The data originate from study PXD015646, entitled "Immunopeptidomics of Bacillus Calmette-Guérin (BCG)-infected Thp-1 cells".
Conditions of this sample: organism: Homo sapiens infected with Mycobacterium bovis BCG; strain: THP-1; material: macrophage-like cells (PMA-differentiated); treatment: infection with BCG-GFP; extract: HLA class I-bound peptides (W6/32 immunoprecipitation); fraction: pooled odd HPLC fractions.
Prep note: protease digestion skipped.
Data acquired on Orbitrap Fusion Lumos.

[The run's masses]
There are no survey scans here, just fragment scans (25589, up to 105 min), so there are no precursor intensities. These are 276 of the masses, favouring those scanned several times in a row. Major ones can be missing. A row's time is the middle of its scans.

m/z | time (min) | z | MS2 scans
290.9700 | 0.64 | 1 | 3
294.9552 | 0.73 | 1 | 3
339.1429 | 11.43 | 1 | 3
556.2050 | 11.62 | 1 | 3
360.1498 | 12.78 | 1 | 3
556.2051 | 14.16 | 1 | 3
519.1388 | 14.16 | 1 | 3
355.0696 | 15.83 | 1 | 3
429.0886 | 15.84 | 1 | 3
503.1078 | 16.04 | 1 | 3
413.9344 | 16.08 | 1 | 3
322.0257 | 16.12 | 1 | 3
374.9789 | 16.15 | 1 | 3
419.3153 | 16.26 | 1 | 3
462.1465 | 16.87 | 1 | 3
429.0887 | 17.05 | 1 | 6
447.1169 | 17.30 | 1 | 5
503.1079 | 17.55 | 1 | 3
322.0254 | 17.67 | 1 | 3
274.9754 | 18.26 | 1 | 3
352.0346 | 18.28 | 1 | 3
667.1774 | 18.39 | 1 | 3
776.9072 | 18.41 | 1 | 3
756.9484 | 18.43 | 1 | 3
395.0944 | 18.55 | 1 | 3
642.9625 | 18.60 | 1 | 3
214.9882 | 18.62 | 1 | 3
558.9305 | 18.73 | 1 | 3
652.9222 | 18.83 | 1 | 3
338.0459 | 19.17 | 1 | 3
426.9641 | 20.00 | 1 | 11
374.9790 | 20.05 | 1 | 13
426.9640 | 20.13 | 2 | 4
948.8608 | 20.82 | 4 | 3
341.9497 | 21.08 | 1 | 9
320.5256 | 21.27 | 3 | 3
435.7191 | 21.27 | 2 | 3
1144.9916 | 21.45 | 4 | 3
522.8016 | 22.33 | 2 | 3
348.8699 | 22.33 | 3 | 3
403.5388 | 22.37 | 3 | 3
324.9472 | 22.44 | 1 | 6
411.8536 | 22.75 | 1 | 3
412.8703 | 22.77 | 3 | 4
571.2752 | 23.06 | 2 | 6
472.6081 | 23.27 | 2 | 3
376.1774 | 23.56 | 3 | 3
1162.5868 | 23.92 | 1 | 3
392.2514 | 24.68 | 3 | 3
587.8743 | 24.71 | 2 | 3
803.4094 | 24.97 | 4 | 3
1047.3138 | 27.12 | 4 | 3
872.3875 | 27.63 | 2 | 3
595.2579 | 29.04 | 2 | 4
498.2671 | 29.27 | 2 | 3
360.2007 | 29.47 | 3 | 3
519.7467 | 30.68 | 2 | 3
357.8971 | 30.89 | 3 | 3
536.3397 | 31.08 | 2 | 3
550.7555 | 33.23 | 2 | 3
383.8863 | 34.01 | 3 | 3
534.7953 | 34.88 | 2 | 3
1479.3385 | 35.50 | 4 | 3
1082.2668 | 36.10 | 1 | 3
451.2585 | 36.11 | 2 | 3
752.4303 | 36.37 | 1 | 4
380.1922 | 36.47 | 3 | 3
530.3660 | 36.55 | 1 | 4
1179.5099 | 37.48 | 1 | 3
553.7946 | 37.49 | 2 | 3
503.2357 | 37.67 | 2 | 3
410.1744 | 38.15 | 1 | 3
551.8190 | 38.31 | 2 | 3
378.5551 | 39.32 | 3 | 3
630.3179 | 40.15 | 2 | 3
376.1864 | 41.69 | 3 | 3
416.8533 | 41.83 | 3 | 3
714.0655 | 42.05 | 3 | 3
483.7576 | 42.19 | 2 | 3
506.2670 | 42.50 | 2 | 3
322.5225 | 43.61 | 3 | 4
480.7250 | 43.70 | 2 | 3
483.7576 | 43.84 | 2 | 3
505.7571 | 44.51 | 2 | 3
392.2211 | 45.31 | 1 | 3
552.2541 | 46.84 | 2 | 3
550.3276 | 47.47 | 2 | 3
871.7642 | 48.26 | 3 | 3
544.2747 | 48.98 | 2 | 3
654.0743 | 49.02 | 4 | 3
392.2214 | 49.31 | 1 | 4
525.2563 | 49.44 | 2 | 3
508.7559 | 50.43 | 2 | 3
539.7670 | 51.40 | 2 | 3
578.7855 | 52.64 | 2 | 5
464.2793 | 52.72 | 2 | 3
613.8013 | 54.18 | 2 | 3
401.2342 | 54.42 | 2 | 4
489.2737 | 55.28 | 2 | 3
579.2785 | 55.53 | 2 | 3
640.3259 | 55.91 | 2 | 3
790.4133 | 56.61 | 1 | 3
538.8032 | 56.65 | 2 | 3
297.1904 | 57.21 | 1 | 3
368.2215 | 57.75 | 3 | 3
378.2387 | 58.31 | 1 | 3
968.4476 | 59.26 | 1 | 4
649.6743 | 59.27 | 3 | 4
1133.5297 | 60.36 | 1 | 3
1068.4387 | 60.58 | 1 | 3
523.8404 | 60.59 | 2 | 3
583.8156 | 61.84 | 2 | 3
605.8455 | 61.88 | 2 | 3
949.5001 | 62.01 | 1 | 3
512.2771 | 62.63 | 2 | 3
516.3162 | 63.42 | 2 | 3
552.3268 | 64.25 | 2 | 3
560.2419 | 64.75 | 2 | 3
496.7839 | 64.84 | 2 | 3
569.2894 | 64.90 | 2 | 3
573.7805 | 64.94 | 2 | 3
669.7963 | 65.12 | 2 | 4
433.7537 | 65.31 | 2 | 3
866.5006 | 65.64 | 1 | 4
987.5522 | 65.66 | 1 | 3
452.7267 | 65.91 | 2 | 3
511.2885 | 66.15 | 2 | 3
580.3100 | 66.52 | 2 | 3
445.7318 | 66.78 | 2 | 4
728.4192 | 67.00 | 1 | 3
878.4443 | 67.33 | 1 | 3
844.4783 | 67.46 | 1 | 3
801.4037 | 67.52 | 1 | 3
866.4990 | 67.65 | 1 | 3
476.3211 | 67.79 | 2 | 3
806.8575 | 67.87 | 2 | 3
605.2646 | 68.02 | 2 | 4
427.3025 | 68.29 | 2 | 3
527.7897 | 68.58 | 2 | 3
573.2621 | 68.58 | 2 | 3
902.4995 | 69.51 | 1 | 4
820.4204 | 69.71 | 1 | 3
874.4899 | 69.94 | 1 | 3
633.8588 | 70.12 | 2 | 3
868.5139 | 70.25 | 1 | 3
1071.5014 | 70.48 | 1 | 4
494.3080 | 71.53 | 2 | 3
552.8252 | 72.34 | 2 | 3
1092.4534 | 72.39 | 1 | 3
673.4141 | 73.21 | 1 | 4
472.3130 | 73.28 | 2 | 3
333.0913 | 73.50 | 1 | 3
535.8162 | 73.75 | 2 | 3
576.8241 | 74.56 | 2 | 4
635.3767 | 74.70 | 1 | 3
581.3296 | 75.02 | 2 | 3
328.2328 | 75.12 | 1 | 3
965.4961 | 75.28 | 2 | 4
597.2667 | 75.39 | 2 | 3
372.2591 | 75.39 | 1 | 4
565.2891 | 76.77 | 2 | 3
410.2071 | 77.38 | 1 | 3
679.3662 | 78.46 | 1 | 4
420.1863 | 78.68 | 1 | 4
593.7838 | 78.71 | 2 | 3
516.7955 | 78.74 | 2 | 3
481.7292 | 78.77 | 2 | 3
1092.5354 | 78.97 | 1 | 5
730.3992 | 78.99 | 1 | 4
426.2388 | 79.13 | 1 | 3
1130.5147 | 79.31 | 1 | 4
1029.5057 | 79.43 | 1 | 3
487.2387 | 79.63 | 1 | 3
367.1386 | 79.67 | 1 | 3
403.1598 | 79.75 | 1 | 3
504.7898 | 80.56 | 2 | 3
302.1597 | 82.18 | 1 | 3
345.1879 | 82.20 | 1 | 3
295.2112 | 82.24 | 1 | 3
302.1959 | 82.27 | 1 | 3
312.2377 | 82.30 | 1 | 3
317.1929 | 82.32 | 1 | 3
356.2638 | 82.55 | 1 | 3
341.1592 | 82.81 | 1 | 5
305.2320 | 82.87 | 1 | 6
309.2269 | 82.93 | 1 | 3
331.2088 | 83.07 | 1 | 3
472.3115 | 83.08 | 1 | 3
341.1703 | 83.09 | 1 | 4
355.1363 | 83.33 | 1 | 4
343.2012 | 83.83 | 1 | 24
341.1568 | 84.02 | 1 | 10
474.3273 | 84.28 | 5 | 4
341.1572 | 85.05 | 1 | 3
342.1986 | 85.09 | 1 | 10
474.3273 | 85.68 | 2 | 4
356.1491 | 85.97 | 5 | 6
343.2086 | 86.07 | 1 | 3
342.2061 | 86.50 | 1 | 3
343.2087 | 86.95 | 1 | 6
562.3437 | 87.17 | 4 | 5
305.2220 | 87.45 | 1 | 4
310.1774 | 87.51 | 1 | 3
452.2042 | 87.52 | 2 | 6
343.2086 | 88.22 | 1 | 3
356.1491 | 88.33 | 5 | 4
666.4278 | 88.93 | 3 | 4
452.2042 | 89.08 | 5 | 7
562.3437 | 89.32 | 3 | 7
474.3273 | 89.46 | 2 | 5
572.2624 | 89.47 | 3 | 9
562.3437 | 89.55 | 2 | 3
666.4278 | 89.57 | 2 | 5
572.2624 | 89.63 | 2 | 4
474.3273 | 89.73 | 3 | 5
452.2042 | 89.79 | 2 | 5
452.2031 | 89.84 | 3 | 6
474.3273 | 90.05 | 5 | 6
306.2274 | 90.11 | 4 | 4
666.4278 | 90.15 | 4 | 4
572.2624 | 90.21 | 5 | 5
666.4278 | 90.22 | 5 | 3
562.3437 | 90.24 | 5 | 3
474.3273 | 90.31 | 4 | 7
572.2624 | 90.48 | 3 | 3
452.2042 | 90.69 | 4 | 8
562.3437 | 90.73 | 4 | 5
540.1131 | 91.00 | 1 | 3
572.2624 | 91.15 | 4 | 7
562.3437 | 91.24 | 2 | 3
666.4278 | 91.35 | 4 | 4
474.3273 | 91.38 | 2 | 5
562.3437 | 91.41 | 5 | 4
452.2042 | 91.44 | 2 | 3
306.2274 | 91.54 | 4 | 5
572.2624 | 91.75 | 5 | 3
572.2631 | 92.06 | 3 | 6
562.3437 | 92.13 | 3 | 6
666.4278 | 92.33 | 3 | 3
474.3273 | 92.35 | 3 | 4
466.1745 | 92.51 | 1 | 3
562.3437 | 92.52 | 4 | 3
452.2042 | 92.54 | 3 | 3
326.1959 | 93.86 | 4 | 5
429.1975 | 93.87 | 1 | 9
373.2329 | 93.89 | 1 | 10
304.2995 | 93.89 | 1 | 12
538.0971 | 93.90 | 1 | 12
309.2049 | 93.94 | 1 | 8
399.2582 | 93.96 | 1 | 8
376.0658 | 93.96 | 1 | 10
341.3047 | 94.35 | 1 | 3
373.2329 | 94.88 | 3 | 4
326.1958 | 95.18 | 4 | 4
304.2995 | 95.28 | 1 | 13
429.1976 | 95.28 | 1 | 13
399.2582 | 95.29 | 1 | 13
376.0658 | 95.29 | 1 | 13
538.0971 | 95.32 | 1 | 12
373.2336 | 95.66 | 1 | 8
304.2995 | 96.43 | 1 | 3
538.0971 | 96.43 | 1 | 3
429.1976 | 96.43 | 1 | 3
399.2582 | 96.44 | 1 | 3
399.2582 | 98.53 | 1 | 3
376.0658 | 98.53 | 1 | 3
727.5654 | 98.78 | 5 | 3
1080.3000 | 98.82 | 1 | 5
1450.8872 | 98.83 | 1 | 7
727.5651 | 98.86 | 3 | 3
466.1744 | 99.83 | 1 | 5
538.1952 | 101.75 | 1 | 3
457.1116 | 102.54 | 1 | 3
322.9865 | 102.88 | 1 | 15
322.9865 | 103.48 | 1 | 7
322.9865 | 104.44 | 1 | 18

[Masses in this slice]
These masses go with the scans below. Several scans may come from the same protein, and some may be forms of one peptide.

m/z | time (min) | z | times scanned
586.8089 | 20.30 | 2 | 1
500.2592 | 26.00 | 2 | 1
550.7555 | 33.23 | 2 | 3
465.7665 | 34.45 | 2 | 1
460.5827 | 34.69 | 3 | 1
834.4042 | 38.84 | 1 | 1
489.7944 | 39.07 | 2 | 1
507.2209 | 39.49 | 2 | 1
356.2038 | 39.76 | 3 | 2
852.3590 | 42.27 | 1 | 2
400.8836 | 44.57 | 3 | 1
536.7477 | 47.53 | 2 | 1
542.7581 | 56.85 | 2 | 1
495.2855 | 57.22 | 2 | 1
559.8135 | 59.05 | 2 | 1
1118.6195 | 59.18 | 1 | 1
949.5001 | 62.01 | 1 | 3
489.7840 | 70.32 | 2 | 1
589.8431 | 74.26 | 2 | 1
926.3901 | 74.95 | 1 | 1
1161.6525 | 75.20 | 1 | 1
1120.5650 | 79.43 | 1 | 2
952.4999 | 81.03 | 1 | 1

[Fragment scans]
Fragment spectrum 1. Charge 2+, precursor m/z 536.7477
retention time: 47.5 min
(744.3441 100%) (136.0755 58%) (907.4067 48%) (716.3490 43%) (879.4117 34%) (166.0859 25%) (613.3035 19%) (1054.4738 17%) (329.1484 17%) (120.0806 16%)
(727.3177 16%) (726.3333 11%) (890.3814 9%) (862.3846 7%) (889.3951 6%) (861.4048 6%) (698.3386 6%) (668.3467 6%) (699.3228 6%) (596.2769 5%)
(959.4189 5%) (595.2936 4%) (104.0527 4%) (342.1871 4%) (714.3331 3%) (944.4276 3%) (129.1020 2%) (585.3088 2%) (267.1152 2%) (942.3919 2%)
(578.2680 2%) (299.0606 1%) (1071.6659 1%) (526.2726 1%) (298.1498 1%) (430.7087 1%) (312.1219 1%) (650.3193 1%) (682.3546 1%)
First choice: QGRPSSMYF (confidence 99%)
Assignments: 166.09 y1; 329.15 y2; 944.43 y8; 342.19 b3; 526.27 b5; 613.30 b6; 744.34 b7; 907.41 b8; 595.29 b6-H2O; 596.28 b6-NH3; 298.15 b6-H2O 2+; 726.33 b7-H2O; 727.32 b7-NH3; 889.40 b8-H2O; 890.38 b8-NH3; 585.31 a6; 716.35 a7; 879.41 a8; 104.05 Imm-M; 120.08 Imm-F; 136.08 Imm-Y

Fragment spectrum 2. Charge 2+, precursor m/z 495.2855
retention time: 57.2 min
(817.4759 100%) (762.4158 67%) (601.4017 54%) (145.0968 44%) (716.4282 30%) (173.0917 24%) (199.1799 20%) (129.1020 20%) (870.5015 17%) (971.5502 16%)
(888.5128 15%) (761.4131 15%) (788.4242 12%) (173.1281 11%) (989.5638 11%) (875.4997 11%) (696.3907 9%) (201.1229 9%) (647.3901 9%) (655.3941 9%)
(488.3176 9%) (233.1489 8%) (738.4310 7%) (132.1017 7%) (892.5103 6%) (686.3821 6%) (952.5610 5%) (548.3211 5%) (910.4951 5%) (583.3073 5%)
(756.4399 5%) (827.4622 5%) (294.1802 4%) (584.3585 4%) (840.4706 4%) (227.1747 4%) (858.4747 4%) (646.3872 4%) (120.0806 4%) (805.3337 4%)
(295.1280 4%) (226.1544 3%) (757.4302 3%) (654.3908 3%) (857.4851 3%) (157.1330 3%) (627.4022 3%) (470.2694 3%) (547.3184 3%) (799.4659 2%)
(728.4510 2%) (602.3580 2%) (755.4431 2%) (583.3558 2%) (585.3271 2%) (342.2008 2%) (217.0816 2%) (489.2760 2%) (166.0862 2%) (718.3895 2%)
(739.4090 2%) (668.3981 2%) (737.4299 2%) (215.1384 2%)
First choice: TATDIRVTL (confidence 99%)
Assignments: 132.10 y1; 233.15 y2; 488.32 y4; 601.40 y5; 716.43 y6; 817.48 y7; 888.51 y8; 173.09 b2; 215.14 y2-H2O; 799.47 y7-H2O; 870.50 y8-H2O; 739.41 b7-H2O; 145.10 a2; 989.56 parent; 173.13 int(VT-CO); 201.12 int(VT); 217.08 int(TD)
Looks chimeric with: LIDVARTSL (2+, m/z 494.30): 227.17 b2; 342.20 b3; 547.32 y5; 646.39 y6; 761.41 y7

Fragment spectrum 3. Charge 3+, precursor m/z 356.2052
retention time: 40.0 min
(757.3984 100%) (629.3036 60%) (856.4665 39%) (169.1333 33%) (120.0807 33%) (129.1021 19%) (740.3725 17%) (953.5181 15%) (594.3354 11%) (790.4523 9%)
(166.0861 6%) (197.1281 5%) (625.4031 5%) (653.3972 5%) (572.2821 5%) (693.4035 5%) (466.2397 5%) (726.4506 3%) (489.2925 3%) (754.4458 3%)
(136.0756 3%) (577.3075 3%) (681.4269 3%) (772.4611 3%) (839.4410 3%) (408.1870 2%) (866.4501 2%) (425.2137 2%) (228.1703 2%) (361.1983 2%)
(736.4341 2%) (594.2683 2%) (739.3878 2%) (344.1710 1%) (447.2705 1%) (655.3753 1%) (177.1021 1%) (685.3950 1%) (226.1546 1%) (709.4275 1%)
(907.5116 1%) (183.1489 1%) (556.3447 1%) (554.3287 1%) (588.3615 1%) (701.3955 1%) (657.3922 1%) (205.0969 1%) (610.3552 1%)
First choice: LPVKGFRSY (confidence 99%)
Assignments: 425.21 y3; 572.28 y4; 629.30 y5; 757.40 y6; 856.47 y7; 953.52 y8; 408.19 y3-NH3; 739.39 y6-H2O; 740.37 y6-NH3; 839.44 y7-NH3; 183.15 a2; 169.13 int(PV-CO); 177.10 int(GF-CO); 197.13 int(PV); 205.10 int(GF); 228.17 int(VK); 361.20 int(GFR); 489.29 int(KGFR); 120.08 Imm-F; 136.08 Imm-Y

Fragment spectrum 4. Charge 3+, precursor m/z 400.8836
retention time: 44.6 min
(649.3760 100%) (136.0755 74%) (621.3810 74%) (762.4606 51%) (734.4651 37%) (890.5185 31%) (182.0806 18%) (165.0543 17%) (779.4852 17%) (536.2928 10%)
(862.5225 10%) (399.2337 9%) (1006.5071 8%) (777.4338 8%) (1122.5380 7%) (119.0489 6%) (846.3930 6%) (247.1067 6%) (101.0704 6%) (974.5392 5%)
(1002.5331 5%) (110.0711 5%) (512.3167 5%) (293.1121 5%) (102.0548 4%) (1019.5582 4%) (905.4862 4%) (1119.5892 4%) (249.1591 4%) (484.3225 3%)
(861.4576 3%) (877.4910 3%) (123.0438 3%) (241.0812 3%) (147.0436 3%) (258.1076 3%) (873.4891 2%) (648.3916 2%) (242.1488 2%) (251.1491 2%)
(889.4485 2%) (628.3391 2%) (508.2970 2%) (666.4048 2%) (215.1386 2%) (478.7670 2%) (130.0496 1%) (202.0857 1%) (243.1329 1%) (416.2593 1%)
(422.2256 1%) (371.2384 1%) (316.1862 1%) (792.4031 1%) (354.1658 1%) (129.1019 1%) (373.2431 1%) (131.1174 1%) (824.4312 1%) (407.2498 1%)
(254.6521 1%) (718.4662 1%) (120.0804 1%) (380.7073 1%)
First choice: LERIHLQEY (confidence 99%)
Assignments: 182.08 y1; 243.13 b2; 399.23 b3; 512.32 b4; 649.38 b5; 762.46 b6; 890.52 b7; 1019.56 b8; 293.11 y2-H2O; 316.19 b5-H2O 2+; 873.49 b7-NH3; 1002.53 b8-NH3; 215.14 a2; 371.24 a3; 484.32 a4; 621.38 a5; 734.47 a6; 862.52 a7; 242.15 int(LQ); 251.15 int(IH); 258.11 int(QE); 407.25 int(RIH); 536.29 int(ERIH); 101.07 Imm-Q; 102.05 Imm-E; 110.07 Imm-H; 136.08 Imm-Y

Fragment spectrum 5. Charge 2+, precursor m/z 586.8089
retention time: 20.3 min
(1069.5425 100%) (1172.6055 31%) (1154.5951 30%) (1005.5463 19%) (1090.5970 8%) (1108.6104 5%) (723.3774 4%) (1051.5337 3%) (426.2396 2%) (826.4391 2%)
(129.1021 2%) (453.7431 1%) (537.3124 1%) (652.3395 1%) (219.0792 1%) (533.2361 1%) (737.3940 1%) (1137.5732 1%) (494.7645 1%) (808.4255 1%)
First choice: none found

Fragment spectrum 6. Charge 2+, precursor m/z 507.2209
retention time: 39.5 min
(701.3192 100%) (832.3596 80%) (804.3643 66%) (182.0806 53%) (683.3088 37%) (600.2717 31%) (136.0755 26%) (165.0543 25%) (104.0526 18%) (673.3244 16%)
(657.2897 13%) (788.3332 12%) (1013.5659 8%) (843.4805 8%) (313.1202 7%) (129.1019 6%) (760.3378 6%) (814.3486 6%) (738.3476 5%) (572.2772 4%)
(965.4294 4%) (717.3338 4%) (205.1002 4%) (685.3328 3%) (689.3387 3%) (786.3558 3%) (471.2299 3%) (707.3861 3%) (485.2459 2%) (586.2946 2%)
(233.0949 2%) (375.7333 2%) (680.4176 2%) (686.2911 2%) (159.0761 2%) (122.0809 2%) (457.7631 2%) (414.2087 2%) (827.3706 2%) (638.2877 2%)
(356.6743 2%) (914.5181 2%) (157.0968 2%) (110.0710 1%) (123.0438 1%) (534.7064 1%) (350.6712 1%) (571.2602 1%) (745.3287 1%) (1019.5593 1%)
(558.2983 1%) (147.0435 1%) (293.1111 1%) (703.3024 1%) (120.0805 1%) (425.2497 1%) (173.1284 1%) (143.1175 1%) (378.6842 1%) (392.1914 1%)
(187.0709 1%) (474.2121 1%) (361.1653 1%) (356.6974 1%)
First choice: DARAGETMY (confidence 99%)
Assignments: 182.08 y1; 313.12 y2; 827.37 y7; 187.07 b2; 414.21 b4; 471.23 b5; 600.27 b6; 701.32 b7; 832.36 b8; 683.31 b7-H2O; 814.35 b8-H2O; 159.08 a2; 572.28 a6; 673.32 a7; 804.36 a8; 205.10 int(TM-CO); 233.09 int(TM); 104.05 Imm-M; 136.08 Imm-Y

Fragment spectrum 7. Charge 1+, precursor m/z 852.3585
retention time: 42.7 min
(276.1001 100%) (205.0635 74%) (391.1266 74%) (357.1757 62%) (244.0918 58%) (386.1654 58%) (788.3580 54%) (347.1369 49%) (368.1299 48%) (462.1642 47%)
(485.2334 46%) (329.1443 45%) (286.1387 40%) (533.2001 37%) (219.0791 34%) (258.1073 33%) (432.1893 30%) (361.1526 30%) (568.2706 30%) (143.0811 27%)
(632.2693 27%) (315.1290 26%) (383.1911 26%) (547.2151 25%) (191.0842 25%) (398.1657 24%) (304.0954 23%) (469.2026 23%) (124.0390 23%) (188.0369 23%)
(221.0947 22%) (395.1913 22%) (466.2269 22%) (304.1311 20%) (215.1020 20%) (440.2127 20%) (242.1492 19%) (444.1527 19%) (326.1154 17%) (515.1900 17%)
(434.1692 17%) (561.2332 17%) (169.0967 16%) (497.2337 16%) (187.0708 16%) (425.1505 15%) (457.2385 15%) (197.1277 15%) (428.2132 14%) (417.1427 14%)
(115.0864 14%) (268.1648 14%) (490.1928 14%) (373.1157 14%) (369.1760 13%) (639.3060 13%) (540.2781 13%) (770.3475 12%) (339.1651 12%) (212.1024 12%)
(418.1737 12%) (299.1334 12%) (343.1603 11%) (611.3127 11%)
First choice: AAVDAGM(ox)AM (confidence 98%)
Assignments: 221.09 y2; 368.13 y3; 425.15 y4; 143.08 b2; 242.15 b3; 357.18 b4; 428.21 b5; 485.23 b6; 632.27 b7; 304.13 y3-CH4SO; 361.15 y4-CH4SO; 432.19 y5-CH4SO; 547.22 y6-CH4SO; 339.17 b4-H2O; 568.27 b7-CH4SO; 639.31 b8-CH4SO; 115.09 a2; 457.24 a6; 788.36 parent-CH4SO

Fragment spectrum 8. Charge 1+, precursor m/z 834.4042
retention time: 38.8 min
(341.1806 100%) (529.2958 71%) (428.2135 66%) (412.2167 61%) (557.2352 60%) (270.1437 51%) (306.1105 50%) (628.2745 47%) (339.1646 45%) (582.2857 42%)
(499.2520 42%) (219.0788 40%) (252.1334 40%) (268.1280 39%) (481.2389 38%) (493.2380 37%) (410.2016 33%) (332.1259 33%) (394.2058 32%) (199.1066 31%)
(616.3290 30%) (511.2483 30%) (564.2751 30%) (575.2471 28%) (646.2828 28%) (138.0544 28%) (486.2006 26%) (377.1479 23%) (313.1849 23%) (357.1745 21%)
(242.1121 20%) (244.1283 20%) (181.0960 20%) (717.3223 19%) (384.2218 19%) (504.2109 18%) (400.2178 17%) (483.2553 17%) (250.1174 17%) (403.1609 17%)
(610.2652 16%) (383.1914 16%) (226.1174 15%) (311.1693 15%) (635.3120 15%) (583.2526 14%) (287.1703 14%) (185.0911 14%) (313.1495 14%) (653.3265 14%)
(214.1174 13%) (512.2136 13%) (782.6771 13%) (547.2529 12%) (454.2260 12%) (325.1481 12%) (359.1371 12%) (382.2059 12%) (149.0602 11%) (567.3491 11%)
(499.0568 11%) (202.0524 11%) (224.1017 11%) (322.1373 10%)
First choice: AM(ox)SPTAAAV (confidence 99%)
Assignments: 529.30 y6; 616.33 y7; 219.08 b2; 306.11 b3; 403.16 b4; 504.21 b5; 575.25 b6; 646.28 b7; 717.32 b8; 313.18 y4-H2O; 242.11 b3-CH4SO; 339.16 b4-CH4SO; 486.20 b5-H2O; 511.25 b6-CH4SO; 557.24 b6-H2O; 582.29 b7-CH4SO; 628.27 b7-H2O; 653.33 b8-CH4SO; 547.25 a6; 214.12 int(AAA); 226.12 int(TAA-H2O); 244.13 int(TAA); 252.13 int(PTA-H2O); 270.14 int(PTA); 332.13 int(M(ox)SP); 341.18 int(PTAA); 357.17 int(SPTA); 412.22 int(PTAAA)

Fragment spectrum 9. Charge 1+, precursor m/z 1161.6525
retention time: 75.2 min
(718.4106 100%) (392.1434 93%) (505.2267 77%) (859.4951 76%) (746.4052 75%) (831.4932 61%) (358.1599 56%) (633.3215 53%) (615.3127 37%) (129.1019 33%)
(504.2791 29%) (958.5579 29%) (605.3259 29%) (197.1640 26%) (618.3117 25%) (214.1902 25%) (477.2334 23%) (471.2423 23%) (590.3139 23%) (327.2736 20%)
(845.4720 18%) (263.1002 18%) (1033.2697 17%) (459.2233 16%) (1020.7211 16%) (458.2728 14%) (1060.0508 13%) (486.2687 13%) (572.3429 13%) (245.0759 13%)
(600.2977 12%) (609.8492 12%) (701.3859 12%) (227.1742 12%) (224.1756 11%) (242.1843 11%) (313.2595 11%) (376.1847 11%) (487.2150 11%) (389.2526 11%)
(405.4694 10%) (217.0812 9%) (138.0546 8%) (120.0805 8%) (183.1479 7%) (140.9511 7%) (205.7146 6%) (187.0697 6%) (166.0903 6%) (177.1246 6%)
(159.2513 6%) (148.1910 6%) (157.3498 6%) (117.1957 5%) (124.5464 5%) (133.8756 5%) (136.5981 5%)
First choice: KIFDEILVNA (confidence 99%)
Assignments: 242.18 b2; 389.25 b3; 504.28 b4; 633.32 b5; 746.41 b6; 859.50 b7; 958.56 b8; 615.31 b5-H2O; 214.19 a2; 605.33 a5; 718.41 a6; 831.49 a7; 358.16 int(DEI); 376.18 int(IFD); 392.14 int(FDE); 471.24 int(DEIL); 505.23 int(IFDE); 120.08 Imm-F

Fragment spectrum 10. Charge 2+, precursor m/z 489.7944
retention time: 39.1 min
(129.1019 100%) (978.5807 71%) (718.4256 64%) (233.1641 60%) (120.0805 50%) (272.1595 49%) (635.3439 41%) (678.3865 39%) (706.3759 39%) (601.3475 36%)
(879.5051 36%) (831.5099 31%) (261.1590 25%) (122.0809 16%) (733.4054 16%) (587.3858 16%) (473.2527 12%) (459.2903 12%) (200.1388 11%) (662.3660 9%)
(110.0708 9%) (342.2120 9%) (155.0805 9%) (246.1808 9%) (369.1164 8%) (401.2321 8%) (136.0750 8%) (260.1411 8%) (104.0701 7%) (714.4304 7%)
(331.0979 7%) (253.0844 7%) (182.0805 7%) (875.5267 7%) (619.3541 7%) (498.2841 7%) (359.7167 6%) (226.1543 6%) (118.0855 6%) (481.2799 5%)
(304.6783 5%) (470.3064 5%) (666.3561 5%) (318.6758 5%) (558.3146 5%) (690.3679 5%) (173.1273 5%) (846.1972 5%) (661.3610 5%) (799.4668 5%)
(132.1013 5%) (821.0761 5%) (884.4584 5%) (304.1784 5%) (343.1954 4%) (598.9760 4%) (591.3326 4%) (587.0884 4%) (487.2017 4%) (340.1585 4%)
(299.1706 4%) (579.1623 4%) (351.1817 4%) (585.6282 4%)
First choice: FLMKAAAKV (confidence 99%)
Assignments: 118.09 y1; 246.18 y2; 459.29 y5; 587.39 y6; 718.43 y7; 359.72 y7 2+; 831.51 y8; 261.16 b2; 591.33 b5; 662.37 b6; 733.41 b7; 233.16 a2; 481.28 parent-NH3 2+; 978.58 parent; 342.21 int(KAAA); 120.08 Imm-F

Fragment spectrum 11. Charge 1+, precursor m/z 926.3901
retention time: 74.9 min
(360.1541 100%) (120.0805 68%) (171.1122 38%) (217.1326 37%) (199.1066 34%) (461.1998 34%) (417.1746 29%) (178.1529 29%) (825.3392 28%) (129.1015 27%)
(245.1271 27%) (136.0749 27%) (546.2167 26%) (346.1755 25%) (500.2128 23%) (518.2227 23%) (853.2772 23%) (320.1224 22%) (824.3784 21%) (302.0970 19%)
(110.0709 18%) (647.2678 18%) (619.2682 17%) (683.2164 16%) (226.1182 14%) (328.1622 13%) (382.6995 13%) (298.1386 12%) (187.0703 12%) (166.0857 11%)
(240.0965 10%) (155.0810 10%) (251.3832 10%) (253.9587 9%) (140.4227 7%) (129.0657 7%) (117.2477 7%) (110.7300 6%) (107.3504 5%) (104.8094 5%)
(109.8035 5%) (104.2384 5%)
First choice: TPFDGEGGF (confidence 99%)
Assignments: 166.09 y1; 825.34 y8; 199.11 b2; 346.18 b3; 461.20 b4; 518.22 b5; 647.27 b6; 500.21 b5-H2O; 171.11 a2; 619.27 a6; 302.10 int(DGE); 320.12 int(FDG); 360.15 int(PFD); 417.17 int(PFDG); 546.22 int(PFDGE); 120.08 Imm-F

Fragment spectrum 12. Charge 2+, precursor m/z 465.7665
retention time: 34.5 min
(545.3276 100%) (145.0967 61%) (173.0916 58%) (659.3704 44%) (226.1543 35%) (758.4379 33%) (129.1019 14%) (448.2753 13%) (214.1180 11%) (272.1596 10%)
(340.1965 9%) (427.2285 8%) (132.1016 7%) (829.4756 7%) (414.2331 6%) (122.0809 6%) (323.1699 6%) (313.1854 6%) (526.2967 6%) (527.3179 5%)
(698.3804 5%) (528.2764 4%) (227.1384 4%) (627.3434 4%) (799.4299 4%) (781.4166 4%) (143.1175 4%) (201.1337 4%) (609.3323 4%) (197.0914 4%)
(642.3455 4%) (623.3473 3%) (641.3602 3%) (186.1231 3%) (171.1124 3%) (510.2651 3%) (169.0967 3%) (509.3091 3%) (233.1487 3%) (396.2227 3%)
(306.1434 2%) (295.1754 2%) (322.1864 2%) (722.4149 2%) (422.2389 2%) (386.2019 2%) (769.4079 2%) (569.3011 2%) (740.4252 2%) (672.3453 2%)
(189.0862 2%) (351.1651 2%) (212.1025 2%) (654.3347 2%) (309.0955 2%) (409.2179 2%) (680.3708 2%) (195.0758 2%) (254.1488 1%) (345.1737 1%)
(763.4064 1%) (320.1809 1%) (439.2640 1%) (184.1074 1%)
First choice: TAVNPKSTL (confidence 99%)
Assignments: 132.10 y1; 233.15 y2; 320.18 y3; 448.28 y4; 545.33 y5; 659.37 y6; 758.44 y7; 829.48 y8; 173.09 b2; 272.16 b3; 386.20 b4; 698.38 b7; 799.43 b8; 527.32 y5-H2O; 641.36 y6-H2O; 642.35 y6-NH3; 740.43 y7-H2O; 254.15 b3-H2O; 680.37 b7-H2O; 781.42 b8-H2O; 145.10 a2; 143.12 int(AV-CO); 171.11 int(AV); 184.11 int(NP-CO); 186.12 int(VN-CO); 189.09 int(ST); 212.10 int(NP); 214.12 int(VN); 226.15 int(PK); 295.18 int(PKS-H2O); 313.19 int(PKS); 340.20 int(NPK); 414.23 int(PKST); 427.23 int(NPKS); 439.26 int(VNPK)

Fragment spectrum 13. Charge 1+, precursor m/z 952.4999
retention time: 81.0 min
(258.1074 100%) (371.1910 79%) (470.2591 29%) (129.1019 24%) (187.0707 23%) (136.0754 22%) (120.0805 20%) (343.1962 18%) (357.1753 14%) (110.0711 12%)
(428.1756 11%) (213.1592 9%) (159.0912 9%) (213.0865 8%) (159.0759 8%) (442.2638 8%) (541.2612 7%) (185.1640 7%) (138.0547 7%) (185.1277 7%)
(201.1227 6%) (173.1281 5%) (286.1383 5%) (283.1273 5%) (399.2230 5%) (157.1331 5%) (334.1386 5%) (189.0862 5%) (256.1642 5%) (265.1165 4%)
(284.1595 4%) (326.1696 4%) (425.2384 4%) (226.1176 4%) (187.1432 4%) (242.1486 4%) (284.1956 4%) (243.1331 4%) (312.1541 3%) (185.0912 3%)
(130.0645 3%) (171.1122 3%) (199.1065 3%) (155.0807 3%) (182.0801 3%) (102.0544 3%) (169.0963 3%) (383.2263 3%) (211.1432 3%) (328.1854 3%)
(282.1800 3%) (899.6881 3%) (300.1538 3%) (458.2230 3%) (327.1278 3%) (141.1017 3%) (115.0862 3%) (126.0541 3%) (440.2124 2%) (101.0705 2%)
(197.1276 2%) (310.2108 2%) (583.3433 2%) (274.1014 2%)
First choice: DAAIVLSTY (confidence 99%)
Assignments: 182.08 y1; 283.13 y2; 187.07 b2; 258.11 b3; 371.19 b4; 470.26 b5; 583.34 b6; 265.12 y2-H2O; 159.08 a2; 343.20 a4; 442.26 a5; 157.13 int(AI-CO); 173.13 int(LS-CO); 185.13 int(AI); 185.16 int(IV-CO); 189.09 int(ST); 201.12 int(LS); 213.16 int(IV); 256.16 int(AAI); 284.20 int(AIV); 136.08 Imm-Y

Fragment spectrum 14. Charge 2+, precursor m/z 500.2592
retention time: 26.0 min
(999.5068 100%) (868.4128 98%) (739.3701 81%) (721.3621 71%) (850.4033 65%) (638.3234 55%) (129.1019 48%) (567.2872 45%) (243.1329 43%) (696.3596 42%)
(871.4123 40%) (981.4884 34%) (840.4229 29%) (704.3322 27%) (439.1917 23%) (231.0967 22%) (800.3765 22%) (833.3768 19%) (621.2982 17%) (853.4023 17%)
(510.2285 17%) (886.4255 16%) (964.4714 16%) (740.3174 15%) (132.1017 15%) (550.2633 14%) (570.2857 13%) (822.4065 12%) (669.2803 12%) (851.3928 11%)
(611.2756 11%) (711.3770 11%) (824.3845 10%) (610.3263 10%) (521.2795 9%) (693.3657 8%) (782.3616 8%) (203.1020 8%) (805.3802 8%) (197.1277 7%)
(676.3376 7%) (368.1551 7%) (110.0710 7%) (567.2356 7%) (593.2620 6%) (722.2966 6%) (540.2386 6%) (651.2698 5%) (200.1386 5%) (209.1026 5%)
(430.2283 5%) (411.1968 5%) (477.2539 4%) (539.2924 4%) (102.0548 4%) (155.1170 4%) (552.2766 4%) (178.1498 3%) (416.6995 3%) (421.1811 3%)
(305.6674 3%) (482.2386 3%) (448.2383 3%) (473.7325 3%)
First choice: KATEHATEL (confidence 99%)
Assignments: 132.10 y1; 570.29 y5; 800.38 y7; 871.41 y8; 200.14 b2; 430.23 b4; 567.29 b5; 638.32 b6; 739.37 b7; 868.41 b8; 243.13 y2-H2O; 552.28 y5-H2O; 782.36 y7-H2O; 853.40 y8-H2O; 550.26 b5-NH3; 621.30 b6-NH3; 721.36 b7-H2O; 850.40 b8-H2O; 851.39 b8-NH3; 539.29 a5; 610.33 a6; 711.38 a7; 840.42 a8; 999.51 parent; 203.10 int(TE-CO); 209.10 int(HA); 231.10 int(TE); 368.16 int(TEH); 439.19 int(ATEH); 102.05 Imm-E; 110.07 Imm-H

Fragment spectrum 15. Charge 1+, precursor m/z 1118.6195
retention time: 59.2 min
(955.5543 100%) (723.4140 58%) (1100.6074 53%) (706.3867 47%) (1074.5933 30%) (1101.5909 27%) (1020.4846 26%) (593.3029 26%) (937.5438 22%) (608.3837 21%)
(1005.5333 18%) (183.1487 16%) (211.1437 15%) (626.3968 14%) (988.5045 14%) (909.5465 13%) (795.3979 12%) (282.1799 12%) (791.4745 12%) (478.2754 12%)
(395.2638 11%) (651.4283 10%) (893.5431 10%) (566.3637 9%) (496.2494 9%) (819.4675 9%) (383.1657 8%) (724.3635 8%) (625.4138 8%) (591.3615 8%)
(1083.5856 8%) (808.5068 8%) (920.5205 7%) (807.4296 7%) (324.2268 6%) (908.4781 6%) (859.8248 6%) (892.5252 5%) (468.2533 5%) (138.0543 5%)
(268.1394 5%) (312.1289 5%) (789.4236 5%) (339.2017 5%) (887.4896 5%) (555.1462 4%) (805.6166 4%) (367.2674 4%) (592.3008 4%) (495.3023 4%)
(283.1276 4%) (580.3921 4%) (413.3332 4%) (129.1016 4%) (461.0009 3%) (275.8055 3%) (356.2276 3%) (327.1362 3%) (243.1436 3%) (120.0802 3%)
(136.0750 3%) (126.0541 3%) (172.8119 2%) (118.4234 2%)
First choice: IPIAGRDITY (confidence 99%)
Assignments: 283.13 y2; 724.36 y6; 795.40 y7; 908.48 y8; 1005.53 y9; 211.14 b2; 324.23 b3; 395.26 b4; 608.38 b6; 723.41 b7; 937.54 b9; 988.50 y9-NH3; 591.36 b6-NH3; 706.39 b7-NH3; 819.47 b8-NH3; 920.52 b9-NH3; 183.15 a2; 367.27 a4; 580.39 a6; 909.55 a9; 1100.61 parent-H2O; 1101.59 parent-NH3; 282.18 int(PIA); 339.20 int(PIAG); 495.30 int(PIAGR); 136.08 Imm-Y

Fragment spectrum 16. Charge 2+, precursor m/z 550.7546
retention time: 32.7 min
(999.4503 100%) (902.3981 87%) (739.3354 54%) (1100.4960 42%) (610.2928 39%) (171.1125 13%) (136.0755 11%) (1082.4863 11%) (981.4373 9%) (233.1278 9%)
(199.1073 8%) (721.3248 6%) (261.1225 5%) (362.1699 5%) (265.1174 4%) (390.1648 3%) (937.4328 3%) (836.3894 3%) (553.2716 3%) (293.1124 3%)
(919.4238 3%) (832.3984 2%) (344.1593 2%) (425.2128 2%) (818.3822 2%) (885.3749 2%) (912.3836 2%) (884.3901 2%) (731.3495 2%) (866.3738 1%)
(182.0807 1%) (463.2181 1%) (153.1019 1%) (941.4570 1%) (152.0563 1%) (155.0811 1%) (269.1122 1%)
First choice: TPYEGQRSY (confidence 99%)
Assignments: 182.08 y1; 269.11 y2; 425.21 y3; 553.27 y4; 610.29 y5; 739.34 y6; 902.40 y7; 999.45 y8; 199.11 b2; 362.17 b3; 832.40 b7; 919.42 b8; 721.32 y6-H2O; 884.39 y7-H2O; 885.37 y7-NH3; 981.44 y8-H2O; 344.16 b3-H2O; 171.11 a2; 1100.50 parent; 233.13 int(PY-CO); 261.12 int(PY); 265.12 int(YE-CO); 293.11 int(YE); 390.16 int(PYE); 731.35 int(PYEGQR); 136.08 Imm-Y

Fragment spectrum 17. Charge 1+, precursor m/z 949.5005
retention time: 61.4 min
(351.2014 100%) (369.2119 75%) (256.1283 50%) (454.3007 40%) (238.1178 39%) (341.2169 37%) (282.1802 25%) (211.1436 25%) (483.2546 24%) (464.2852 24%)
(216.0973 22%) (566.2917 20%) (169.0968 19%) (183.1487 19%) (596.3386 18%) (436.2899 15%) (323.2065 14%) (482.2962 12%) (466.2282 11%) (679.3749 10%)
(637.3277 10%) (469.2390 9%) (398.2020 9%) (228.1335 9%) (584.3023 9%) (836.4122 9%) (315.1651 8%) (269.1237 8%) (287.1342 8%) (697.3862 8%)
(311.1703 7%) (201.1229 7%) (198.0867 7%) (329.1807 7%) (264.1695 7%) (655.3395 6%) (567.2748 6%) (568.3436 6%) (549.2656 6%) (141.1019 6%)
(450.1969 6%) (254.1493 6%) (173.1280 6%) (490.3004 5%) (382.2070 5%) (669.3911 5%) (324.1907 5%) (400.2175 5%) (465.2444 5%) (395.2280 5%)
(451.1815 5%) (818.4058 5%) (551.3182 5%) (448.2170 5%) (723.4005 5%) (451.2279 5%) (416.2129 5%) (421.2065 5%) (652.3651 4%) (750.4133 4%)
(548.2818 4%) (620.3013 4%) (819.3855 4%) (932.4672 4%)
First choice: LPASINTAY (confidence 99%)
Assignments: 836.41 y8; 211.14 b2; 282.18 b3; 369.21 b4; 482.30 b5; 596.34 b6; 697.39 b7; 450.20 y4-H2O; 451.18 y4-NH3; 818.41 y8-H2O; 819.39 y8-NH3; 351.20 b4-H2O; 464.29 b5-H2O; 679.37 b7-H2O; 750.41 b8-H2O; 183.15 a2; 341.22 a4; 454.30 a5; 568.34 a6; 669.39 a7; 932.47 parent-NH3; 141.10 int(PA-CO); 169.10 int(PA); 173.13 int(SI-CO); 198.09 int(NT-H2O); 201.12 int(SI); 216.10 int(NT); 228.13 int(IN); 238.12 int(PAS-H2O); 256.13 int(PAS); 269.12 int(NTA-H2O); 287.13 int(NTA); 311.17 int(INT-H2O); 315.17 int(SIN); 329.18 int(INT); 400.22 int(INTA); 416.21 int(SINT); 483.25 int(PASIN); 584.30 int(PASINT)

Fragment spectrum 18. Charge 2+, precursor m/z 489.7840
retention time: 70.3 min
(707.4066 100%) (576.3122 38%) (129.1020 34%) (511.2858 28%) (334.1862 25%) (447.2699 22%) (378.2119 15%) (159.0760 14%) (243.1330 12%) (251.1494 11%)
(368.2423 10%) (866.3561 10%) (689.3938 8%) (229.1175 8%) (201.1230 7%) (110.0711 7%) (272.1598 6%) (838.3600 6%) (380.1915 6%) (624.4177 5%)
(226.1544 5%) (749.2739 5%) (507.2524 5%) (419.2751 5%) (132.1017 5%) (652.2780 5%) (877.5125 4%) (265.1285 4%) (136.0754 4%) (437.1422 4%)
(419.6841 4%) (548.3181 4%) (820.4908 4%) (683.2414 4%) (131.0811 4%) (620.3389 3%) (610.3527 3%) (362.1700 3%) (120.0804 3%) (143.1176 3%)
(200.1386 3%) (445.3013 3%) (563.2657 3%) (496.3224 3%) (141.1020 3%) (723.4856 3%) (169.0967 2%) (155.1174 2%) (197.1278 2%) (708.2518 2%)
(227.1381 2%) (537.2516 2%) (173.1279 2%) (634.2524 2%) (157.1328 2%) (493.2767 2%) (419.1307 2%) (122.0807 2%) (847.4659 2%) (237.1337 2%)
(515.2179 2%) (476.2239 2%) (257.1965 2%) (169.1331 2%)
First choice: TGIPVHLEL (confidence 99%)
Assignments: 132.10 y1; 511.29 y4; 610.35 y5; 707.41 y6; 820.49 y7; 877.51 y8; 159.08 b2; 272.16 b3; 847.47 b8; 243.13 y2-H2O; 493.28 y4-H2O; 689.39 y6-H2O; 131.08 a2; 334.19 int(PVH); 380.19 int(HLE); 447.27 int(IPVH); 576.31 int(PVHLE); 110.07 Imm-H

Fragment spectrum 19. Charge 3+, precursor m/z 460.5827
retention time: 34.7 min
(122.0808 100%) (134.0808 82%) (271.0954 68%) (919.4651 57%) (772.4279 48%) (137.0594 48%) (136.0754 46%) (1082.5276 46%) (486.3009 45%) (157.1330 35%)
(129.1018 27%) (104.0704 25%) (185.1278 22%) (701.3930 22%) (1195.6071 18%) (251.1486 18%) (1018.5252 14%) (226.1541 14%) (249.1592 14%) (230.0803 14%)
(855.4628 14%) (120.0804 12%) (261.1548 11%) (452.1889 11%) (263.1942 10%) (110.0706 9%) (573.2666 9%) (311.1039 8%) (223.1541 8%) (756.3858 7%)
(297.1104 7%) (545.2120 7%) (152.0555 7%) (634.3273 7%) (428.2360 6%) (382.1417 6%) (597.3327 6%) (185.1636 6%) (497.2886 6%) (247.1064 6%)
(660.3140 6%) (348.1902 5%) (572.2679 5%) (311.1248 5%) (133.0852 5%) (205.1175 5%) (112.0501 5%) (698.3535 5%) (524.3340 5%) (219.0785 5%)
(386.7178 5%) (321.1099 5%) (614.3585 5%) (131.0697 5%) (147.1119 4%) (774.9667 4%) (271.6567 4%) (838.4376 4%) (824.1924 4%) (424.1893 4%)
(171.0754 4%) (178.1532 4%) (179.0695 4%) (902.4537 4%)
First choice: IALYM(ox)ASQPKNK (confidence 99%)
Assignments: 147.11 y1; 261.15 y2; 486.30 y4; 614.36 y5; 701.39 y6; 772.43 y7; 386.72 y7 2+; 919.47 y8; 1082.53 y9; 1195.61 y10; 185.13 b2; 129.10 y1-H2O; 597.33 y5-NH3; 855.46 y8-CH4SO; 1018.53 y9-CH4SO; 157.13 a2; 348.19 int(ALY); 382.14 int(YM(ox)A); 424.19 int(LYM(ox)); 136.08 Imm-Y

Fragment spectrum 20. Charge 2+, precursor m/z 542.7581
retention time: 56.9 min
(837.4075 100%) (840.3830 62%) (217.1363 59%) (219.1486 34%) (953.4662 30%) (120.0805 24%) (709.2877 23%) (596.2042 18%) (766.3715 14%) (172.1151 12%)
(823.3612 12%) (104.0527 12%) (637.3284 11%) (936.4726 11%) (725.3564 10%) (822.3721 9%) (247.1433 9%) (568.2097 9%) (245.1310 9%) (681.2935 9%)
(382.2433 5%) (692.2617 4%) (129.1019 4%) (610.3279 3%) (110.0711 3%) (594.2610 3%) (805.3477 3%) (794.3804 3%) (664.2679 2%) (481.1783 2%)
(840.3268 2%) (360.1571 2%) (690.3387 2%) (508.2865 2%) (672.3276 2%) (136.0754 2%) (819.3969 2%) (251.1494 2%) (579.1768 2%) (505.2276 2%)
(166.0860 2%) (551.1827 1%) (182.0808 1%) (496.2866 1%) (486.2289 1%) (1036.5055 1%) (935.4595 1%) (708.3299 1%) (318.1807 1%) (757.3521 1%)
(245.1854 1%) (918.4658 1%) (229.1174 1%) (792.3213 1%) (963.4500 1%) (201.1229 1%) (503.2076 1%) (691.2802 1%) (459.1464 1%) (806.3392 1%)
First choice: MLDDNNHLI (confidence 99%)
Assignments: 245.19 y2; 382.24 y3; 496.29 y4; 610.33 y5; 725.36 y6; 840.38 y7; 953.47 y8; 245.13 b2; 360.16 b3; 840.33 b7; 708.33 y6-NH3; 822.37 y7-H2O; 823.36 y7-NH3; 935.46 y8-H2O; 217.14 a2; 201.12 int(LD-CO); 229.12 int(LD); 251.15 int(HL); 459.15 int(DDNN); 481.18 int(DNNH); 104.05 Imm-M; 110.07 Imm-H

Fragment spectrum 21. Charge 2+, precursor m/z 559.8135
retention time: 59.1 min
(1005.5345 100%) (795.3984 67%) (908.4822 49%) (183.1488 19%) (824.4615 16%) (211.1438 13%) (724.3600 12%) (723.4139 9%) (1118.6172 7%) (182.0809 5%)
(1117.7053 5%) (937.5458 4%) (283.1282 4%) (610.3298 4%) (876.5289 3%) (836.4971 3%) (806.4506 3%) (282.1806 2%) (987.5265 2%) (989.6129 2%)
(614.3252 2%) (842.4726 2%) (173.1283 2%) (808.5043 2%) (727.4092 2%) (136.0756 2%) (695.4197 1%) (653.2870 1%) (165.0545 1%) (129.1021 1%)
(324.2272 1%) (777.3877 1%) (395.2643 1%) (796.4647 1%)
Same neutral mass as scan 15, in a different charge state and at about the same time. Shared peaks include scan 15's b4, b7, b9, y2, y6, y7, y8 and y9.
First choice: IPIAGRDITY (confidence 99%)
Assignments: 182.08 y1; 283.13 y2; 724.36 y6; 795.40 y7; 908.48 y8; 1005.53 y9; 211.14 b2; 324.23 b3; 395.26 b4; 723.41 b7; 836.50 b8; 937.55 b9; 777.39 y7-H2O; 987.53 y9-H2O; 183.15 a2; 695.42 a7; 808.50 a8; 1118.62 parent; 282.18 int(PIA); 610.33 int(PIAGRD); 136.08 Imm-Y

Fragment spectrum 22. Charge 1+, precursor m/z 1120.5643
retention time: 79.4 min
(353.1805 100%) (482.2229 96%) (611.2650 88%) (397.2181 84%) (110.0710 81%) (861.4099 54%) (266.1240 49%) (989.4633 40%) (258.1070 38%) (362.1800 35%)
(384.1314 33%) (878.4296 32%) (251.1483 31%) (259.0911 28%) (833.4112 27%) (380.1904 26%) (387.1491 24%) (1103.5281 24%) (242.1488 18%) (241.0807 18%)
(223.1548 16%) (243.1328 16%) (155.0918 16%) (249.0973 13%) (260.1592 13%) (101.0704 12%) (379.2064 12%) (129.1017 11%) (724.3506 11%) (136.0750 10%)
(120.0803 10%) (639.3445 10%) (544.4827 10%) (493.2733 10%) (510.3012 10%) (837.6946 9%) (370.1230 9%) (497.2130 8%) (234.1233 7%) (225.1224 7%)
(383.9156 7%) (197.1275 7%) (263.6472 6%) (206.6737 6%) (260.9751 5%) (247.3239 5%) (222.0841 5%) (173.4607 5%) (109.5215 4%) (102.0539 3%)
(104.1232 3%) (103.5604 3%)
First choice: (pyro)-QLQEELHQL (confidence 99%)
Assignments: 260.16 y2; 397.22 y3; 510.30 y4; 639.34 y5; 225.12 b2; 353.18 b3; 482.22 b4; 611.27 b5; 724.35 b6; 861.41 b7; 989.46 b8; 242.15 y2-H2O; 379.21 y3-H2O; 493.27 y4-NH3; 878.43 y7-H2O; 197.13 a2; 833.41 a7; 1103.53 parent-NH3; 223.15 int(LH-CO); 241.08 int(EE-H2O); 243.13 int(EL); 251.15 int(LH); 258.11 int(QE); 259.09 int(EE); 266.12 int(HQ); 362.18 int(ELH-H2O); 380.19 int(ELH); 387.15 int(QEE); 101.07 Imm-Q; 102.05 Imm-E; 110.07 Imm-H

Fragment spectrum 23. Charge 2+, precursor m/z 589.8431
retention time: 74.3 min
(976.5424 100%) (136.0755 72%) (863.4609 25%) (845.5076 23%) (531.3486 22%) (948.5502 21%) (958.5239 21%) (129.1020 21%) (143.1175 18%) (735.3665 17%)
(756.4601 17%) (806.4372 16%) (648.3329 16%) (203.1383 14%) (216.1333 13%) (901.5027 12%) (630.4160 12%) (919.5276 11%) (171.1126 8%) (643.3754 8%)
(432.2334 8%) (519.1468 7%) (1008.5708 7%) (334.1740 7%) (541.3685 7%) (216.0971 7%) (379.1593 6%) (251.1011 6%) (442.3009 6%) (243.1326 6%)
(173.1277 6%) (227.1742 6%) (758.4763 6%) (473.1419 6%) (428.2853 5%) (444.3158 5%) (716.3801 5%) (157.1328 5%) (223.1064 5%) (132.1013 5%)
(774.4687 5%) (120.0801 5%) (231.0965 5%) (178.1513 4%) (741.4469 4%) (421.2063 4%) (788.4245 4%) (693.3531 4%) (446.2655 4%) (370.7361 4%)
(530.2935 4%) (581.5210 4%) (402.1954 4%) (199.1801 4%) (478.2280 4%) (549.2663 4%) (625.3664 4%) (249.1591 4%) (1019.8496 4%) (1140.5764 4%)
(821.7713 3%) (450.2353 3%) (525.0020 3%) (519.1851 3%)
First choice: GLYSQVSKLLA (confidence 99%)
Assignments: 203.14 y2; 444.32 y4; 531.35 y5; 630.42 y6; 758.48 y7; 845.51 y8; 1008.57 y9; 171.11 b2; 334.17 b3; 421.21 b4; 549.27 b5; 648.33 b6; 735.37 b7; 863.46 b8; 432.23 b8 2+; 976.54 b9; 741.45 y7-NH3; 370.74 y7-H2O 2+; 958.52 b9-H2O; 143.12 a2; 948.55 a9; 199.18 int(LL-CO); 216.10 int(SQ); 216.13 int(SK); 223.11 int(YS-CO); 227.17 int(LL); 251.10 int(YS); 379.16 int(YSQ); 402.20 int(SQVS); 428.29 int(VSKL); 442.30 int(SKLL); 478.23 int(YSQV); 136.08 Imm-Y

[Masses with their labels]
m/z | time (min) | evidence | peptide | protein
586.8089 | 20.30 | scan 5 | unassigned | -
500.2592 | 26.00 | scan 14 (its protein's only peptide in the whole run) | KATEHATEL | CALHM6 (rests on one peptide)
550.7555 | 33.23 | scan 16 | TPYEGQRSY | UPF1
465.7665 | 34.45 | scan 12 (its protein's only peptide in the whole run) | TAVNPKSTL | NHSL2 (rests on one peptide)
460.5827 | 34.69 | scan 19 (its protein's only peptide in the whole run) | IALYM(ox)ASQPKNK | COX7A2L (rests on one peptide)
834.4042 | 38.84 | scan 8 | AM(ox)SPTAAAV | TPR
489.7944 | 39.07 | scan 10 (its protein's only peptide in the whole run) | FLMKAAAKV | TERF1 (rests on one peptide)
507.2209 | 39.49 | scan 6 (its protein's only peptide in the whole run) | DARAGETMY | ECT2 (rests on one peptide)
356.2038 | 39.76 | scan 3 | LPVKGFRSY | TOP2A
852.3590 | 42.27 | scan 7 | AAVDAGM(ox)AM | PTBP1
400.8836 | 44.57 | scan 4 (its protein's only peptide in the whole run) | LERIHLQEY | SAMSN1 (rests on one peptide)
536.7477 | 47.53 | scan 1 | QGRPSSMYF | UPF1
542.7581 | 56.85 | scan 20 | MLDDNNHLI | SS18
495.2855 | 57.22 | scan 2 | TATDIRVTL | LAMC1
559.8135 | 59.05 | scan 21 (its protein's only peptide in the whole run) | IPIAGRDITY | ACTR3 (or a close relative) (rests on one peptide)
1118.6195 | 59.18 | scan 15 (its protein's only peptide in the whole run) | IPIAGRDITY | ACTR3 (or a close relative) (rests on one peptide)
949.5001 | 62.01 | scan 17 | LPASINTAY | MMP14
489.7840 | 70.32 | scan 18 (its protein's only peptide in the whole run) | TGIPVHLEL | ADPGK (rests on one peptide)
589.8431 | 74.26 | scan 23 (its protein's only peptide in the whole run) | GLYSQVSKLLA | FLRT2 (rests on one peptide)
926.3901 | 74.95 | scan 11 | TPFDGEGGF | MMP14
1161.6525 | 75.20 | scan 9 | KIFDEILVNA | TOP2A (or a close relative)
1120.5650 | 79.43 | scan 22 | (pyro)-QLQEELHQL | TRIP11
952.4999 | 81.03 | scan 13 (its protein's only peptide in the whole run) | DAAIVLSTY | METTL21A (rests on one peptide)

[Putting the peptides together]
- Scans 1 and 16: 2 peptides of Regulator of nonsense transcripts 1 (UPF1, Q92900, Homo sapiens). These scans cover residues 805-813 and 963-971 of its 1129 residues.
- Scans 3 and 9: 2 peptides of DNA topoisomerase 2-alpha (TOP2A, P11388, Homo sapiens). These scans cover residues 83-92 and 262-270 of its 1531 residues. 1 of the peptides could also come from a close relative.
- Scans 11 and 17: 2 peptides of Matrix metalloproteinase-14 (MMP14, P50281, Homo sapiens). These scans cover residues 190-198 and 364-372 of its 582 residues.